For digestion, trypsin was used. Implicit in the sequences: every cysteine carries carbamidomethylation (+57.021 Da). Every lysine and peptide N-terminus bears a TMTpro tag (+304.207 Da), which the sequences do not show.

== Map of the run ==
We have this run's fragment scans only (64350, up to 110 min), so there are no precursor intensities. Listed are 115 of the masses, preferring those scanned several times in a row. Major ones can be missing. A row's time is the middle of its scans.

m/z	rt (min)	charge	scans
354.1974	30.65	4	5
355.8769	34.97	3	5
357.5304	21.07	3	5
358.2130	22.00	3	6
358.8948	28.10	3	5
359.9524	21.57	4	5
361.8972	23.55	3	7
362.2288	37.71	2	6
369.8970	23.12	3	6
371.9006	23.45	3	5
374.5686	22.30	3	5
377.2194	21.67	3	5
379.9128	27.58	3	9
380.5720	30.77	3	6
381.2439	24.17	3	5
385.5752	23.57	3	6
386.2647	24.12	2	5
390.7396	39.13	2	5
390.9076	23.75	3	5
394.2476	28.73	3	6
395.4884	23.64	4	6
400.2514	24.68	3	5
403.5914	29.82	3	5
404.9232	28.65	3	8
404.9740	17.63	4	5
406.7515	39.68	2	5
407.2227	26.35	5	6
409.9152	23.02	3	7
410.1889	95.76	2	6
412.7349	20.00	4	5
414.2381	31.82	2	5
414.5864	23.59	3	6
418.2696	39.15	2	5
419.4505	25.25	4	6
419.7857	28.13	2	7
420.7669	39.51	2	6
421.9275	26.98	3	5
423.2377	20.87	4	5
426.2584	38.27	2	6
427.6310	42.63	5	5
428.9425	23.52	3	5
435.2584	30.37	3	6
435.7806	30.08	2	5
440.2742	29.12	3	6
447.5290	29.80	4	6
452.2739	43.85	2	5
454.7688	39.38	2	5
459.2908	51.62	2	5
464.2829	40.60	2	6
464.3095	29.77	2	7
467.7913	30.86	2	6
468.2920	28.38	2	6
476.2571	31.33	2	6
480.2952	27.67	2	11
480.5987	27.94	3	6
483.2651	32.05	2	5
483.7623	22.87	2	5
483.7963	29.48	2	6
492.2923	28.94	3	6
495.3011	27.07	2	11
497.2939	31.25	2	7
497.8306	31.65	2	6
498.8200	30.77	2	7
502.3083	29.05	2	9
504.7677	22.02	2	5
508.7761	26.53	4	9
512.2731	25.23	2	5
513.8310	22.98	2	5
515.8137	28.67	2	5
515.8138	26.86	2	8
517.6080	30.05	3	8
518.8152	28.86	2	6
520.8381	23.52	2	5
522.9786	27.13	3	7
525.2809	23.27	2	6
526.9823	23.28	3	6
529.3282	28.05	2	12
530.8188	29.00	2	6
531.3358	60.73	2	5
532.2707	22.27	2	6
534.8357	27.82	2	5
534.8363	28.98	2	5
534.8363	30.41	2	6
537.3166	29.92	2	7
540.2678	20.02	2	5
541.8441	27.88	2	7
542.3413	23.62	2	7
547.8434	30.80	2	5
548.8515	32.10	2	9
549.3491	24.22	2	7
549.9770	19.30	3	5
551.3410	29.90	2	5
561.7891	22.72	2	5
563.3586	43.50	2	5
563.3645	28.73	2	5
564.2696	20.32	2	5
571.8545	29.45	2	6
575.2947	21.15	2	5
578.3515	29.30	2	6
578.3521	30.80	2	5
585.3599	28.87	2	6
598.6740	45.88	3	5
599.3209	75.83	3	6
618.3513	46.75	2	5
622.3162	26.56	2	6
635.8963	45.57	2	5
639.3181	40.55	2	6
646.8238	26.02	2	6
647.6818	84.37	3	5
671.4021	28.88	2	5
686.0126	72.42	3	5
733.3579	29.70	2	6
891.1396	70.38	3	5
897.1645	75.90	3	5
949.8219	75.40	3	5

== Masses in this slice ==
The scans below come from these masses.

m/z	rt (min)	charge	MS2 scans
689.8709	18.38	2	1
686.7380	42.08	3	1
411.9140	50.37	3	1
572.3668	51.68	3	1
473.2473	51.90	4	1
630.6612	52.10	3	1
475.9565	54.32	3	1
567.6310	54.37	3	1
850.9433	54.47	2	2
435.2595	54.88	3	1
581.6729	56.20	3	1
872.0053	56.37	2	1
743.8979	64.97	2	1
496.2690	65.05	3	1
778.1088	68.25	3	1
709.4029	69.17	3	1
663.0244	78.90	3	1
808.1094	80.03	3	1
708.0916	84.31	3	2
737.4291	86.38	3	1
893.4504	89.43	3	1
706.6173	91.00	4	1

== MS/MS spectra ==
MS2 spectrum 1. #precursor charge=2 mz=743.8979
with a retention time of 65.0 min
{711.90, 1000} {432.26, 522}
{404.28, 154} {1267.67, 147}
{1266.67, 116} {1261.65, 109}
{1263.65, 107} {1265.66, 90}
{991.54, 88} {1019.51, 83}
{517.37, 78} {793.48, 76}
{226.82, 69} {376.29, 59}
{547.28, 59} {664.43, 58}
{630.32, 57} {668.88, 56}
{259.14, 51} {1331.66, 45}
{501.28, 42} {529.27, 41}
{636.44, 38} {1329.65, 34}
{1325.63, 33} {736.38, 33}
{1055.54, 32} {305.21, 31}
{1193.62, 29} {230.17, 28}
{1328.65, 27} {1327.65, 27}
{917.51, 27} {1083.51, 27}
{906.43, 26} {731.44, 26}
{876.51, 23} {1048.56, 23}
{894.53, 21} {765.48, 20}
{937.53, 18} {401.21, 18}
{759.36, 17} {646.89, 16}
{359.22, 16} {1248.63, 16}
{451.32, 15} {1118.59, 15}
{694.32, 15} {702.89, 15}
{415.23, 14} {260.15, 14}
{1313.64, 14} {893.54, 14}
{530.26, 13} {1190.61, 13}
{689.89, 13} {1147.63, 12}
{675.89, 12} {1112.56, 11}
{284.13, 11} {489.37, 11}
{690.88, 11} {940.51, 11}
Interpretation: VLFEM[+15.9949]N[+0.9840]GVTR
How sure: confident
What each peak is: 711.90: precursor-64^2+, 432.26: y4, 404.28: b1, 991.54: b6-64, 1019.51: y9-64, 517.37: b2, 793.48: b4, 376.29: a1, 547.28: y5, 664.43: b3, 630.32: y6-64, 259.14: y2-17, 529.27: y5-18, 636.44: a3, 1055.54: b6, 305.21: whole tag, 1193.62: b8-18, 1083.51: y9, 906.43: y8-64, 876.51: b5-64, 1048.56: b7-64, 765.48: a4, 759.36: y7-64, 694.32: y6, 415.23: y4-17, 530.26: y5-17, 1147.63: b8-64, 1112.56: b7, 489.37: a2, 940.51: b5

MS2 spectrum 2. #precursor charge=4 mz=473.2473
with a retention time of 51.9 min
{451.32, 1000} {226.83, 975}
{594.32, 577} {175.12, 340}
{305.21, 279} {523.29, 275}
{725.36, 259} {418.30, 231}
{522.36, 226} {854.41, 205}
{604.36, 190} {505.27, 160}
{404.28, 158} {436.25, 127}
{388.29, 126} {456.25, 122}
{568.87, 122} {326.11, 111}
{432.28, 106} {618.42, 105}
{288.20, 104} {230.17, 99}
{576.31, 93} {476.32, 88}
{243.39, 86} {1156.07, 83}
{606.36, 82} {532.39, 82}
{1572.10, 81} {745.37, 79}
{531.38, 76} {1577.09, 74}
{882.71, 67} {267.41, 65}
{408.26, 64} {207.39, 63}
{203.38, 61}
Interpretation: MSAMENATNNAK
How sure: confident
What each peak is: 451.32: y1, 594.32: b3, 305.21: whole tag, 523.29: b2, 725.36: b4, 522.36: y2, 854.41: b5, 505.27: b2-18, 436.25: b1, 576.31: b3-18, 408.26: a1

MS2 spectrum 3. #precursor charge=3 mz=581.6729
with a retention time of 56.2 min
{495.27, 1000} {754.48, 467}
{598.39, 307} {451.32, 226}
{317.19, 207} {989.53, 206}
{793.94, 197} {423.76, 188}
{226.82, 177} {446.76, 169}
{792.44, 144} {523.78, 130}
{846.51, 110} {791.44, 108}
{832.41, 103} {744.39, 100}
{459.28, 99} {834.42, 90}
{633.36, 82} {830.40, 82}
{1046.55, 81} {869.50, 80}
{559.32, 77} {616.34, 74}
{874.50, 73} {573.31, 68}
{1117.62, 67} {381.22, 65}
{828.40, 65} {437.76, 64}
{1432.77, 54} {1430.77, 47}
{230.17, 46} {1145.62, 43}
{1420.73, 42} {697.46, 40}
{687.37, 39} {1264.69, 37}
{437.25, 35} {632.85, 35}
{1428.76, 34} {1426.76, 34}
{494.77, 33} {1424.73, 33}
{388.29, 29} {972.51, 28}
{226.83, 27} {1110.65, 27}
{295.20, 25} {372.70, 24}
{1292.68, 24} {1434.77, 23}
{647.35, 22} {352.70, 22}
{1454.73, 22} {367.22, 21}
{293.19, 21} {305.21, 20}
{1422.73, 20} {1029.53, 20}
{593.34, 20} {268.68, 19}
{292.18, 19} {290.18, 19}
Interpretation: RGDAGLN[+0.9840]GVFK
How sure: confident
What each peak is: 495.27: b7^2+, 754.48: y4, 598.39: y2, 451.32: y1, 317.19: b3^2+, 989.53: b7, 523.78: b8^2+, 846.51: a6, 744.39: b5-17, 633.36: b3, 1046.55: b8, 869.50: y5, 616.34: b3-17, 874.50: b6, 573.31: b9^2+, 1117.62: a9, 381.22: b5^2+, 437.76: b6^2+, 1145.62: b9, 697.46: y3, 687.37: b4-17, 1264.69: y10-18, 972.51: b7-17, 1110.65: y8, 372.70: b5-17^2+, 1292.68: b10, 352.70: b4^2+, 305.21: whole tag, 1029.53: b8-17

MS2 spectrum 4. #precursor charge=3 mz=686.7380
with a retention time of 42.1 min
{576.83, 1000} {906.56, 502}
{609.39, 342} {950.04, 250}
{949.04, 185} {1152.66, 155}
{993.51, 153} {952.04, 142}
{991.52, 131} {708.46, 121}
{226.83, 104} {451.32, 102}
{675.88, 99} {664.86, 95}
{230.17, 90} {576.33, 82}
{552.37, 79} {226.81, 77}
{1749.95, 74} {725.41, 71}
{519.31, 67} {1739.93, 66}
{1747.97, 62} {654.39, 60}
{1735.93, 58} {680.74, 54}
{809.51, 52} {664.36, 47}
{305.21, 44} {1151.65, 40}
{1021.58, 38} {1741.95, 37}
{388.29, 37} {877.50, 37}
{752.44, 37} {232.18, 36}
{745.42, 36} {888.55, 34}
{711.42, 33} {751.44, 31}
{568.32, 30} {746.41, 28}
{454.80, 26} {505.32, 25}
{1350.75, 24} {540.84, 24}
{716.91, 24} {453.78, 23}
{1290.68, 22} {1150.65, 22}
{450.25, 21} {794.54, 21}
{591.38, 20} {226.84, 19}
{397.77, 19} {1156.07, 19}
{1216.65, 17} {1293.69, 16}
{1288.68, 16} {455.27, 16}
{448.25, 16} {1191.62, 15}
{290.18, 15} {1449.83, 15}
Interpretation: GKNEDPTVGTK
How sure: confident
What each peak is: 576.83: b5^2+, 906.56: y6, 609.39: y3, 1152.66: b5, 708.46: y4, 451.32: y1, 675.88: b7^2+, 552.37: y2, 725.41: b8^2+, 519.31: b4^2+, 680.74: precursor-18^3+, 809.51: y5, 305.21: whole tag, 1021.58: y7, 888.55: y6-18, 568.32: b5-17^2+, 454.80: b3^2+, 1350.75: b7, 453.78: y6^2+, 794.54: b2, 591.38: y3-18, 397.77: b2^2+, 1449.83: b8

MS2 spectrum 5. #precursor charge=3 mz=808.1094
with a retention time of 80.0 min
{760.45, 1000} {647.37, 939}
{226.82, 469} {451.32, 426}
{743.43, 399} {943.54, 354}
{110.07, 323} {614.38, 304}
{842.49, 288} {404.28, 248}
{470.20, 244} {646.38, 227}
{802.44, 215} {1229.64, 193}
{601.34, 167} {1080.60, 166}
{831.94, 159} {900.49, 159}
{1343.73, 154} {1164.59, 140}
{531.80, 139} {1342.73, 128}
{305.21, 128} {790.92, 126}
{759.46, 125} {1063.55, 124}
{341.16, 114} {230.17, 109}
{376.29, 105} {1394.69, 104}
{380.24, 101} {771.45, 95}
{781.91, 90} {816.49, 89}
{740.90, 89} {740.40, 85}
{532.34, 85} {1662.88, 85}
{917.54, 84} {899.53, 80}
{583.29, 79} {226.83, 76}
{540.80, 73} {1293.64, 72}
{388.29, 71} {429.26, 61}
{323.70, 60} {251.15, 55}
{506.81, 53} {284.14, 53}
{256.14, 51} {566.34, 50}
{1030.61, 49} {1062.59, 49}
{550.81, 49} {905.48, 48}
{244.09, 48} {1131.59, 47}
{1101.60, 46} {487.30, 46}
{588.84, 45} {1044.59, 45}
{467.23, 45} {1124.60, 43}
Interpretation: VQDIPWGELHTVEYK
How sure: confident
What each peak is: 760.45: b4, 647.37: b3, 451.32: y1, 743.43: y3, 943.54: y5, 110.07: imm H, 614.38: y2, 842.49: y4, 404.28: b1, 470.20: internal PWGE, 802.44: precursor-17^3+, 1229.64: b8, 1080.60: y6, 831.94: y11^2+, 1343.73: b9 isotope, 531.80: y6-18^2+, 1342.73: b9, 305.21: whole tag, 790.92: b11^2+, 341.16: internal PWG, 376.29: a1, 781.91: b11-18^2+, 740.90: b10^2+ isotope, 740.40: b10^2+, 532.34: b2, 1662.88: y11, 583.29: internal PWGEL, 540.80: y6^2+, 251.15: internal LH, 284.14: internal PW, 256.14: internal PW-28, 1062.59: y6-18, 244.09: internal QD, 467.23: internal HTVE
Looks chimeric with: VNQIGTLTETYEAVNLAQR/3 at m/z 808.77, with 487.30: y4, 601.34: y5, 646.38: b3, 759.46: b4, 771.45: y7, 816.49: b5, 900.49: y8, 917.54: b6, 1063.55: y9, 1164.59: y10, 1293.64: y11, 1394.69: y12

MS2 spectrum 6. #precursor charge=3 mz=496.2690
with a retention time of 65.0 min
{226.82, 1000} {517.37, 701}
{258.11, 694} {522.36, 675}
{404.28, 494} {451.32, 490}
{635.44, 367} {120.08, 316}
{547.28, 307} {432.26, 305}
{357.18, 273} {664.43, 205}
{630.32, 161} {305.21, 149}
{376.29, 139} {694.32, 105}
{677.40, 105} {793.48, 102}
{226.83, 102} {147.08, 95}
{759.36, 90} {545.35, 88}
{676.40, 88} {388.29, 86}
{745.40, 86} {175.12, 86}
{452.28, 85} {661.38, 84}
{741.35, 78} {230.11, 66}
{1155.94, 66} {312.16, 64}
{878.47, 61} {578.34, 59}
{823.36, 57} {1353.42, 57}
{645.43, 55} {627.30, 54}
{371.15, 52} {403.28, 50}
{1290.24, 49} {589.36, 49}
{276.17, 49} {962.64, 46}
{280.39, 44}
The same neutral mass as scan 1, at another charge and at about the same time. Recurring here: scan 1's b1, b2, b3, b4, y4, y5 and y6.
Interpretation: VLFEM[+15.9949]N[+0.9840]GVTR
How sure: confident
What each peak is: 517.37: b2, 404.28: b1, 120.08: imm F, 547.28: y5, 432.26: y4, 664.43: b3, 630.32: y6-64, 305.21: whole tag, 376.29: a1, 694.32: y6, 793.48: b4, 759.36: y7-64, 175.12: y1, 823.36: y7, 276.17: y2

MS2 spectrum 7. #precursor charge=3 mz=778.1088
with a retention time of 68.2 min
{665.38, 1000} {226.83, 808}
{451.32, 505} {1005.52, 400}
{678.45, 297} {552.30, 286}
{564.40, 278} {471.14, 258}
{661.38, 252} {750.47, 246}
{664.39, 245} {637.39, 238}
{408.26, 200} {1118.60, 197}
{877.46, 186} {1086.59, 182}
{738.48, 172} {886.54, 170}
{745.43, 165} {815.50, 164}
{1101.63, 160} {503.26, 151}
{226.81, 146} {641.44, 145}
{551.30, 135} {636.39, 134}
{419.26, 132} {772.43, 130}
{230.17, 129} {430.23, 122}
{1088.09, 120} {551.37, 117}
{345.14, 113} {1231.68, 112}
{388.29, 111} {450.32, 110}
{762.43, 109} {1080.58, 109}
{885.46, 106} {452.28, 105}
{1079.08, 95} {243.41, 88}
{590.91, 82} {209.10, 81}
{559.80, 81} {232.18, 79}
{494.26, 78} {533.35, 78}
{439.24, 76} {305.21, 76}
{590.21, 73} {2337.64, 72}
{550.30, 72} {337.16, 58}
Interpretation: NIETDQILSQAHNLK
How sure: confident
What each peak is: 451.32: y1, 1005.52: b6, 678.45: y3, 564.40: y2, 661.38: b3, 408.26: y4^2+, 1118.60: b7, 877.46: b5, 886.54: y5, 815.50: y4, 1101.63: y7, 419.26: b1, 772.43: precursor-17^3+, 345.14: internal TDQ, 1231.68: b8, 762.43: b4, 305.21: whole tag

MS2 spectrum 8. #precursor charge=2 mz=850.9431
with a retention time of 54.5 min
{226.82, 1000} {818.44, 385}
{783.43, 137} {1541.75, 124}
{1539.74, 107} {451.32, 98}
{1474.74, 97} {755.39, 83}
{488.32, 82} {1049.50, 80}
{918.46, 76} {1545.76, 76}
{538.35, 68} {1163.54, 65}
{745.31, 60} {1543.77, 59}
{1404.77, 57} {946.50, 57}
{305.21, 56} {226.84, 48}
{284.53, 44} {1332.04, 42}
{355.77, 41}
Interpretation: SAYEYMNSK
How sure: confident
What each peak is: 783.43: y4, 451.32: y1, 755.39: b4, 1049.50: b6, 918.46: b5, 538.35: y2, 1163.54: b7, 946.50: y5, 305.21: whole tag

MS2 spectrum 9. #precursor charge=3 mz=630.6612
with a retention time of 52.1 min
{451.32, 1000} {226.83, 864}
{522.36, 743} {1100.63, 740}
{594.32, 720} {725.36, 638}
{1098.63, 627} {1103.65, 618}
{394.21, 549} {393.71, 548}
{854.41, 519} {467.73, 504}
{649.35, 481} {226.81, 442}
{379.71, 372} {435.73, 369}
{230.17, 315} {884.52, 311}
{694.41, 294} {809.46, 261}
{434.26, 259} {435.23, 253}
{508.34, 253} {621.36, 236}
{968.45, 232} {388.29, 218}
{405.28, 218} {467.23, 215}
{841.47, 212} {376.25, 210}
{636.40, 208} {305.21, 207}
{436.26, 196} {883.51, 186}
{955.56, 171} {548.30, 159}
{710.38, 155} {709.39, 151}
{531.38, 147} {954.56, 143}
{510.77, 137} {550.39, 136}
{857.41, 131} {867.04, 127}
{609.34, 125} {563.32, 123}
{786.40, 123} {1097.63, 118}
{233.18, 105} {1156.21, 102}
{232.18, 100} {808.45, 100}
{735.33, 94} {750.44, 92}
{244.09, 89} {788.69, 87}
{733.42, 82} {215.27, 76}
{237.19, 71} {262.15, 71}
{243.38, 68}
The same neutral mass as scan 2, in a different charge state and at about the same time. The peaks in common include scan 2's b1, b3, b4, b5, y1 and y2.
Interpretation: MSAMENATNNAK
How sure: confident
What each peak is: 451.32: y1, 522.36: y2, 594.32: b3, 725.36: b4, 854.41: b5, 968.45: b6, 636.40: y3, 305.21: whole tag, 436.26: b1, 750.44: y4, 733.42: y4-17

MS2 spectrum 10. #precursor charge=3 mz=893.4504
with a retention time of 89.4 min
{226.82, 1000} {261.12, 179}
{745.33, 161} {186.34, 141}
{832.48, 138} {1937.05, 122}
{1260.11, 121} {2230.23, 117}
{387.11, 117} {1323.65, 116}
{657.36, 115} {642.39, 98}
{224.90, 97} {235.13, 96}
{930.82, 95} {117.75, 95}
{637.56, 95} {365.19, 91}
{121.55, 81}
Interpretation: no confident match

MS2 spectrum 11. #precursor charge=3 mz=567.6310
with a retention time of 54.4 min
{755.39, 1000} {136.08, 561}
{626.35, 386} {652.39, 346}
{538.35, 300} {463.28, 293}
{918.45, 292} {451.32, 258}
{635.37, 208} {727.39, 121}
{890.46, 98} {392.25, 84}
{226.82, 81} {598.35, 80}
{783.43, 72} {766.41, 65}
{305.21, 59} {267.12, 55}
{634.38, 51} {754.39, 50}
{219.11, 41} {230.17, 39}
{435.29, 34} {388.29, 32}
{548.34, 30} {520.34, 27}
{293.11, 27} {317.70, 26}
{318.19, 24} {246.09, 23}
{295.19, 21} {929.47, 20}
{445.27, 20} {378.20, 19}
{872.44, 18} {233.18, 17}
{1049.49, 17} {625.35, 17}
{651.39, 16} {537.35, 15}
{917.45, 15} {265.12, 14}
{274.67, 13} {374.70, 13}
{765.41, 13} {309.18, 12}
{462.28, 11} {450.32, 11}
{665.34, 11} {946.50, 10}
The same neutral mass as scan 8, at another charge and at about the same time. Recurring here: scan 8's b4, b5, b6, y1, y2, y4 and y5.
Interpretation: SAYEYMNSK
How sure: confident
What each peak is: 755.39: b4, 136.08: imm Y, 626.35: b3, 652.39: y3, 538.35: y2, 463.28: b2, 918.45: b5, 451.32: y1, 635.37: y3-17, 727.39: a4, 890.46: a5, 392.25: b1, 598.35: a3, 783.43: y4, 766.41: y4-17, 305.21: whole tag, 634.38: y3-18, 435.29: a2, 520.34: y2-18, 293.11: internal YE, 317.70: y3-18^2+, 318.19: y3-17^2+, 246.09: internal MN, 929.47: y5-17, 445.27: b2-18, 1049.49: b6, 265.12: internal YE-28, 946.50: y5

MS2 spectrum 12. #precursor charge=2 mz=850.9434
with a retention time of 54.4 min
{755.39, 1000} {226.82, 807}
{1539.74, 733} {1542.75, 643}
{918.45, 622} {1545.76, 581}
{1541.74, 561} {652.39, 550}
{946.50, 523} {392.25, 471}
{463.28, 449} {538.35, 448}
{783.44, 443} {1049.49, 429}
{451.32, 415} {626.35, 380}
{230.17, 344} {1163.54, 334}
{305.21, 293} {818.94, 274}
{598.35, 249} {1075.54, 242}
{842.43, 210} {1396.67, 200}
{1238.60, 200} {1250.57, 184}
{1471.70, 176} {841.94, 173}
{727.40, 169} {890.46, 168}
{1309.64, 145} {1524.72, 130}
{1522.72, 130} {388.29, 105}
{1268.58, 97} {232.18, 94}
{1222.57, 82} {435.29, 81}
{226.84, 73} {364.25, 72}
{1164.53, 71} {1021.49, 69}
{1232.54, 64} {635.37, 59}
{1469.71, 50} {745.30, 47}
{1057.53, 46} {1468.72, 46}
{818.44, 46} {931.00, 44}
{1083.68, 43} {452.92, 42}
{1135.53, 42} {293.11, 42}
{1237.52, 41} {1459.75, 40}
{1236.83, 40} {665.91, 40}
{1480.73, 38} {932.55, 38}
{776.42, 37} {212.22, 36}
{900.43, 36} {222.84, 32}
The same precursor as scan 8 and at about the same time. Shared peaks include scan 8's b4, b5, b6, b7, y1, y2, y4 and y5.
Interpretation: SAYEYMNSK
How sure: confident
What each peak is: 755.39: b4, 918.45: b5, 652.39: y3, 946.50: y5, 392.25: b1, 463.28: b2, 538.35: y2, 783.44: y4, 1049.49: b6, 451.32: y1, 626.35: b3, 1163.54: b7, 305.21: whole tag, 598.35: a3, 1075.54: y6, 842.43: precursor-17^2+, 1238.60: y7, 1250.57: b8, 841.94: precursor-18^2+, 727.40: a4, 890.46: a5, 1309.64: y8, 1222.57: a8, 435.29: a2, 364.25: a1, 1021.49: a6, 635.37: y3-17, 1057.53: y6-18, 1135.53: a7, 293.11: internal YE

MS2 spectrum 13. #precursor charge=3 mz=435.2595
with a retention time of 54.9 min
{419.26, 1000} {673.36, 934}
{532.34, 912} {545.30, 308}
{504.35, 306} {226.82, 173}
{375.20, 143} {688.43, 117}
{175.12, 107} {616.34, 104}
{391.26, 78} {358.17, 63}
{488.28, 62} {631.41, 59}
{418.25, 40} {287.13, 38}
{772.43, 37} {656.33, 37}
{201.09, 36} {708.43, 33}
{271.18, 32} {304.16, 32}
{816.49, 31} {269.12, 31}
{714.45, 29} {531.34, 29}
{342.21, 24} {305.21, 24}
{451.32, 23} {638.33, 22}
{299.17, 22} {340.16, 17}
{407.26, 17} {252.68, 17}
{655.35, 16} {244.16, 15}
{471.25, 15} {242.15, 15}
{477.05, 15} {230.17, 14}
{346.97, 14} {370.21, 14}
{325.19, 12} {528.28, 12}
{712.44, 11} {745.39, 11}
Interpretation: NIVGAGLAER
How sure: confident
What each peak is: 419.26: b1, 673.36: y7, 532.34: b2, 545.30: y5, 504.35: a2, 375.20: y3, 688.43: b4, 175.12: y1, 616.34: y6, 391.26: a1, 358.17: y3-17, 488.28: y4, 631.41: b3, 287.13: y2-17, 772.43: y8, 656.33: y7-17, 201.09: internal AE, 304.16: y2, 816.49: b6, 305.21: whole tag, 299.17: internal GAGL, 655.35: y7-18, 471.25: y4-17, 242.15: internal AGL, 528.28: y5-17

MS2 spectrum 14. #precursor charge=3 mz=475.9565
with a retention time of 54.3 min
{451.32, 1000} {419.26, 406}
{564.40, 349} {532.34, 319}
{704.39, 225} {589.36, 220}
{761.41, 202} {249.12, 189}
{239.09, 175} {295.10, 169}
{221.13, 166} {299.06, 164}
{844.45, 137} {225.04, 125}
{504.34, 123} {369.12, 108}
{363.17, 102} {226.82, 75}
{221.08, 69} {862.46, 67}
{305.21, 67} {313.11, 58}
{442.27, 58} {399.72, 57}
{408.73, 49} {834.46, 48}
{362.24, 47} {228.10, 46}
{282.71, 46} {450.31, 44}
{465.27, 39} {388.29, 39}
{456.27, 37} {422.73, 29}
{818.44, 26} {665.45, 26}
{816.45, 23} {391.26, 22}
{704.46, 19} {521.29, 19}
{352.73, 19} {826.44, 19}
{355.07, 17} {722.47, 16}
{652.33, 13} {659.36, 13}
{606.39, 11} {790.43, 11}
Interpretation: GGLGDGTLK
How sure: confident
What each peak is: 451.32: y1, 419.26: b2, 564.40: y2, 532.34: b3, 704.39: b5, 589.36: b4, 761.41: b6, 844.45: b7-18, 504.34: a3, 862.46: b7, 305.21: whole tag, 834.46: a7, 362.24: b1, 282.71: y2^2+, 665.45: y3, 391.26: a2, 704.46: y4-18, 352.73: y4-18^2+, 722.47: y4

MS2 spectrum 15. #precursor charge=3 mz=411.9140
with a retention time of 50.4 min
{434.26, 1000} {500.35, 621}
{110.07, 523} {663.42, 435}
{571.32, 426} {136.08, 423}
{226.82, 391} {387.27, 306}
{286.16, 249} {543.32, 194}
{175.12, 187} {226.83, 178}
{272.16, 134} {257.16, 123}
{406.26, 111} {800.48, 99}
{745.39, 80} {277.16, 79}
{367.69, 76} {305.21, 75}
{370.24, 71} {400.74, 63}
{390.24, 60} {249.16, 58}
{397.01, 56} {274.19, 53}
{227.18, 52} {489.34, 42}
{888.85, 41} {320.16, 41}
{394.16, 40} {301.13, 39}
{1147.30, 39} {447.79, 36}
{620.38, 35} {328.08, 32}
Interpretation: EHYLLVR
How sure: confident
What each peak is: 434.26: b1, 500.35: y4, 110.07: imm H, 663.42: y5, 571.32: b2, 136.08: imm Y, 387.27: y3, 286.16: b2^2+, 543.32: a2, 175.12: y1, 257.16: y2-17, 406.26: a1, 800.48: y6, 277.16: b2-18^2+, 367.69: b3^2+, 305.21: whole tag, 370.24: y3-17, 400.74: y6^2+, 390.24: internal YLL, 274.19: y2, 227.18: internal LL, 301.13: internal HY

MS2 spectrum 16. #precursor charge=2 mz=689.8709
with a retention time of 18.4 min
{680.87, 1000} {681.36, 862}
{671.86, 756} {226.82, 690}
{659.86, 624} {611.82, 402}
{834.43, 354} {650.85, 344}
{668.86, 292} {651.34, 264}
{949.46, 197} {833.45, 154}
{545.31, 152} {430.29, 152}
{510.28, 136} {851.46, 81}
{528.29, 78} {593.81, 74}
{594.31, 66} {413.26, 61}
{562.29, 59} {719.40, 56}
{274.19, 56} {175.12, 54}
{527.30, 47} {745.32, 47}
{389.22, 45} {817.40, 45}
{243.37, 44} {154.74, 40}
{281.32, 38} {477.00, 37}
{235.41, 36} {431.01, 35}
Interpretation: REEDDRVR
How sure: confident
What each peak is: 680.87: precursor-18^2+, 681.36: precursor-17^2+, 834.43: b4, 949.46: b5, 545.31: y4, 430.29: y3, 528.29: y4-17, 593.81: b7-18^2+, 594.31: b7-17^2+, 413.26: y3-17, 719.40: b3, 274.19: y2, 175.12: y1, 527.30: y4-18, 817.40: b4-17

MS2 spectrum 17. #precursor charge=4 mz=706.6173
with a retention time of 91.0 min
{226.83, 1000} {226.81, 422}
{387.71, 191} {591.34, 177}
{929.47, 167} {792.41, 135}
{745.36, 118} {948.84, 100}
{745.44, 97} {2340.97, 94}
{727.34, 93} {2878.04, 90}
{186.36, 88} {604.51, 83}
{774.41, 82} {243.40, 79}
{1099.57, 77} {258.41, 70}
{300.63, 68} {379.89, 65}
Interpretation: none found

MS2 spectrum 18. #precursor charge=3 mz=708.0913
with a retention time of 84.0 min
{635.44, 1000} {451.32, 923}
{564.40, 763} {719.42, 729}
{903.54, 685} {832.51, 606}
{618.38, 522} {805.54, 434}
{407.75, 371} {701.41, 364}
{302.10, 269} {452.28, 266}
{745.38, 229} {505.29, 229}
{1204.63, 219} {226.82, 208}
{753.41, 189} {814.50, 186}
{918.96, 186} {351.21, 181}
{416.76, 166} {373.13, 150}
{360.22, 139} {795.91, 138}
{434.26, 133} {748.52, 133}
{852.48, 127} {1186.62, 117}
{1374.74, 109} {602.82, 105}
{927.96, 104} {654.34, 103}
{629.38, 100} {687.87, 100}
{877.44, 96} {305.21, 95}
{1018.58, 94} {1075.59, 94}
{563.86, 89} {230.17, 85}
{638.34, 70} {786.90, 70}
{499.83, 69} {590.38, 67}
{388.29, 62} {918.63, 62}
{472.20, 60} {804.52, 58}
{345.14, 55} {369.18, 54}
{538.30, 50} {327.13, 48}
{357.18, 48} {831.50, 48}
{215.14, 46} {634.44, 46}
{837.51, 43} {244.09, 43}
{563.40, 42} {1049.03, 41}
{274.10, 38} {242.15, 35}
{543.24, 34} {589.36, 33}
Interpretation: EAITLAN[+0.9840]GELGIALK
How sure: confident
What each peak is: 635.44: y3, 451.32: y1, 564.40: y2, 719.42: b4, 903.54: b6, 832.51: b5, 618.38: b3, 805.54: y5, 701.41: b4-18, 302.10: internal N[+0.9840]GE, 505.29: b2, 1204.63: b9, 814.50: b5-18, 373.13: internal AN[+0.9840]GE, 434.26: b1, 748.52: y4, 1186.62: b9-18, 1374.74: b11, 305.21: whole tag, 1018.58: b7, 1075.59: b8, 590.38: a3, 918.63: y6, 804.52: a5, 357.18: internal LAN[+0.9840]G, 215.14: internal IT, 244.09: internal AN[+0.9840]G, 242.15: internal GIA

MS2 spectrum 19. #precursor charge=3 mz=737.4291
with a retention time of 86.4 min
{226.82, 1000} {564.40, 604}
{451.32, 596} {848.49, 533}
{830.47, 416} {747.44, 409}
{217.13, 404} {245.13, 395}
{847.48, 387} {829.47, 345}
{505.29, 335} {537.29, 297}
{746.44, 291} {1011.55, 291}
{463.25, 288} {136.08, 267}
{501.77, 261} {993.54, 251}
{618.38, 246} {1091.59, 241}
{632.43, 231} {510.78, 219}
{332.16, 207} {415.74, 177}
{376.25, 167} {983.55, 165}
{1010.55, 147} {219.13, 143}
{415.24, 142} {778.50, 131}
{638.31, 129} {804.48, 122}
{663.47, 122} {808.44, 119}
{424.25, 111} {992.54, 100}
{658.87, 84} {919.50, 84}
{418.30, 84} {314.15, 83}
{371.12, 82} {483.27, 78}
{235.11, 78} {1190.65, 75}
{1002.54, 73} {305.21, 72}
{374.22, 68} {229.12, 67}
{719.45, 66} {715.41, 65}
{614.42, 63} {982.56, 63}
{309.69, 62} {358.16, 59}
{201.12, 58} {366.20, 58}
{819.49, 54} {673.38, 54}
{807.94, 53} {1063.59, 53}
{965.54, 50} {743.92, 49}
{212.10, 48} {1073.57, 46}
Interpretation: LTLN[+0.9840]GDTAVELDVLK
How sure: fairly confident
What each peak is: 564.40: y2, 451.32: y1, 1091.59: b8, 632.43: b3, 778.50: y4, 804.48: b5, 663.47: y3, 919.50: b6, 418.30: b1, 1190.65: b9, 1002.54: b7-18, 305.21: whole tag, 614.42: b3-18, 358.16: internal ELD, 1063.59: a8, 1073.57: b8-18

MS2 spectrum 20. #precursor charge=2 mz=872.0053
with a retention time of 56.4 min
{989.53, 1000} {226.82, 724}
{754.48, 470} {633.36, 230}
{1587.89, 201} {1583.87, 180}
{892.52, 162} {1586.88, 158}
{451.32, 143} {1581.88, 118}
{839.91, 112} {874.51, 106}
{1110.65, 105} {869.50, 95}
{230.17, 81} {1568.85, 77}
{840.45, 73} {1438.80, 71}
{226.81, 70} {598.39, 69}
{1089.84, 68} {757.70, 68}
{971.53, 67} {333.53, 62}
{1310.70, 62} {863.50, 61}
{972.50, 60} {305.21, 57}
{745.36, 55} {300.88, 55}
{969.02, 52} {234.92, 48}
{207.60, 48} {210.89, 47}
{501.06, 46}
The same neutral mass as scan 3, at another charge and at about the same time. Recurring here: that scan's b3, b6, b7, y1, y2, y4, y5 and y8.
Interpretation: RGDAGLN[+0.9840]GVFK
How sure: confident
What each peak is: 989.53: b7, 754.48: y4, 633.36: b3, 451.32: y1, 874.51: b6, 1110.65: y8, 869.50: y5, 598.39: y2, 971.53: b7-18, 863.50: precursor-17^2+, 972.50: b7-17, 305.21: whole tag

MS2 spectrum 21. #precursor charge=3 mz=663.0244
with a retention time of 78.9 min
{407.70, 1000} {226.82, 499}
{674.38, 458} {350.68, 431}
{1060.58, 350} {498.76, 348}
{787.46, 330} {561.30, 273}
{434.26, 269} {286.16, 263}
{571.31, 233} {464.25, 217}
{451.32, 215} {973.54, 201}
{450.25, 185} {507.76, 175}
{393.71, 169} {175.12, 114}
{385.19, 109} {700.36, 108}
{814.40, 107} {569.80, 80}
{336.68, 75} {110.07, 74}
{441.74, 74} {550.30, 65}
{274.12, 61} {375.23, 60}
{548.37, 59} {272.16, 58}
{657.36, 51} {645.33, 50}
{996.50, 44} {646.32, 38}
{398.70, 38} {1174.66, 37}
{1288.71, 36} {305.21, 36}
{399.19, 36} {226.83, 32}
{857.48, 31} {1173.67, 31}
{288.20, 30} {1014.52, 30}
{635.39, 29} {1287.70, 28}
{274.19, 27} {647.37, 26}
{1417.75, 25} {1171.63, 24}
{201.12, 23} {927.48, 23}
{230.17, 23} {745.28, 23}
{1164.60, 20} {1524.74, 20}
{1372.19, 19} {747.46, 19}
Interpretation: EHENISWILGESLR
How sure: confident
What each peak is: 407.70: b4^2+, 674.38: y6, 350.68: b3^2+, 1060.58: y9, 498.76: b6-18^2+, 787.46: y7, 561.30: y5, 434.26: b1, 286.16: b2^2+, 571.31: b2, 464.25: b5^2+, 973.54: y8, 507.76: b6^2+, 175.12: y1, 700.36: b3, 814.40: b4, 110.07: imm H, 274.12: internal SW, 375.23: y3, 996.50: b6-18, 398.70: b4-18^2+, 1174.66: y10 isotope, 1288.71: y11 isotope, 305.21: whole tag, 399.19: b4-17^2+, 1173.67: y10, 288.20: y2, 1014.52: b6, 1287.70: y11, 201.12: internal IS, 927.48: b5

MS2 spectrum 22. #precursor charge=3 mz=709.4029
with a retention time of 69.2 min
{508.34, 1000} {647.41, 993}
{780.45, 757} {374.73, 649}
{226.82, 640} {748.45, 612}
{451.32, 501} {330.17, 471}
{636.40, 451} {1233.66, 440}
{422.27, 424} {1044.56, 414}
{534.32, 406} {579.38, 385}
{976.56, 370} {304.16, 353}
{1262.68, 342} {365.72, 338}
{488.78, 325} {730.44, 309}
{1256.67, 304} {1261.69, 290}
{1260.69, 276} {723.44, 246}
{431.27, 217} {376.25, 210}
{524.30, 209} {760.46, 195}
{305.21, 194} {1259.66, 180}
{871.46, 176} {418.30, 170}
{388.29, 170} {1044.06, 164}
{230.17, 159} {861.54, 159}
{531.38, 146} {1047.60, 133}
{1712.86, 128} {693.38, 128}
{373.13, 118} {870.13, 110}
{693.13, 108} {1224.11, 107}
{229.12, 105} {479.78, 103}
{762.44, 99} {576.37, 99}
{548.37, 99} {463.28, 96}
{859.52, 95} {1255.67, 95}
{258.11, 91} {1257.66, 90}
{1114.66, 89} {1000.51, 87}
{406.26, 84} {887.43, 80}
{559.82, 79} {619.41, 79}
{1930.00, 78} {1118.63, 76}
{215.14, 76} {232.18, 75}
Interpretation: TGAITLDAADIGSGAGK
How sure: confident
What each peak is: 508.34: y2, 647.41: b4, 780.45: y6, 748.45: b5, 451.32: y1, 330.17: internal TLD, 636.40: y4, 1233.66: b10, 534.32: b3, 579.38: y3, 976.56: b7, 730.44: b5-18, 305.21: whole tag, 861.54: b6, 1047.60: b8, 373.13: internal DAAD, 229.12: internal LD, 762.44: y6-18, 463.28: b2, 258.11: internal DAA, 406.26: b1, 619.41: a4, 1118.63: b9, 215.14: internal IT

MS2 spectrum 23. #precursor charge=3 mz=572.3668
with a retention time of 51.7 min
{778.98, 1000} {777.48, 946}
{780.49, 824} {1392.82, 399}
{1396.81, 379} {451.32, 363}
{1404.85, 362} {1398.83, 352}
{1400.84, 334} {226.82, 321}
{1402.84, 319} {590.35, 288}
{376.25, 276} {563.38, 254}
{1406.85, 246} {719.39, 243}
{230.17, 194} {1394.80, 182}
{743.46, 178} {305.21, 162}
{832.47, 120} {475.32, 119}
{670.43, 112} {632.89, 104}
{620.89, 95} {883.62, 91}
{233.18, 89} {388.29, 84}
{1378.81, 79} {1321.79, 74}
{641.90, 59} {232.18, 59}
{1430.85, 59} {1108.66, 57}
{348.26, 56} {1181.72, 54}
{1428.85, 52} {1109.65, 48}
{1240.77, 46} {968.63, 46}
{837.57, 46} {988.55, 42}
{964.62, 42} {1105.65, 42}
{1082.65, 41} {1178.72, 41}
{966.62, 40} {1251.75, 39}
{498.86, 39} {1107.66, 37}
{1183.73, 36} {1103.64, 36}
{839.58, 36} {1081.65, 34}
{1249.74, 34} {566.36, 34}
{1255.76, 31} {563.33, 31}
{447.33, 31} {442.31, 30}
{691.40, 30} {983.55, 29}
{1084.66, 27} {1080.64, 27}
Interpretation: AVDEIKK
How sure: tentative
Runners-up: AVDELKK - tentative
What each peak is under the best match: 451.32: y1, 590.35: b3, 376.25: b1, 563.38: y4^2+, 719.39: b4, 305.21: whole tag, 832.47: b5, 475.32: b2, 670.43: y6^2+, 632.89: b6^2+, 620.89: y5^2+, 883.62: y2, 348.26: a1, 1240.77: y5, 498.86: y3^2+, 566.36: precursor-18^3+, 447.33: a2, 442.31: y2^2+, 691.40: a4

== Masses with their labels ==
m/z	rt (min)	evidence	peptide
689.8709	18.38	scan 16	REEDDRVR
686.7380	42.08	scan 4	GKNEDPTVGTK
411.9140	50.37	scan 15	EHYLLVR
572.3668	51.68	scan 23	AVDEIKK (I or L uncertain)
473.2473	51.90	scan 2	MSAMENATNNAK
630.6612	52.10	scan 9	MSAMENATNNAK
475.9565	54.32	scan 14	GGLGDGTLK
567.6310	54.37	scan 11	SAYEYMNSK
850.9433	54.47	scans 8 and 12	SAYEYMNSK
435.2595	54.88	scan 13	NIVGAGLAER
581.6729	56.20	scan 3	RGDAGLN[+0.9840]GVFK
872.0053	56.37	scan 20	RGDAGLN[+0.9840]GVFK
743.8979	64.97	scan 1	VLFEM[+15.9949]N[+0.9840]GVTR
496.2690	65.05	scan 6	VLFEM[+15.9949]N[+0.9840]GVTR
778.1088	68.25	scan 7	NIETDQILSQAHNLK
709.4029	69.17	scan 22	TGAITLDAADIGSGAGK
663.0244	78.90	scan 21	EHENISWILGESLR
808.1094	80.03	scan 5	VQDIPWGELHTVEYK
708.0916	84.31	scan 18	EAITLAN[+0.9840]GELGIALK
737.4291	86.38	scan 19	LTLN[+0.9840]GDTAVELDVLK
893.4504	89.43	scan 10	unknown
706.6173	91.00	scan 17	unknown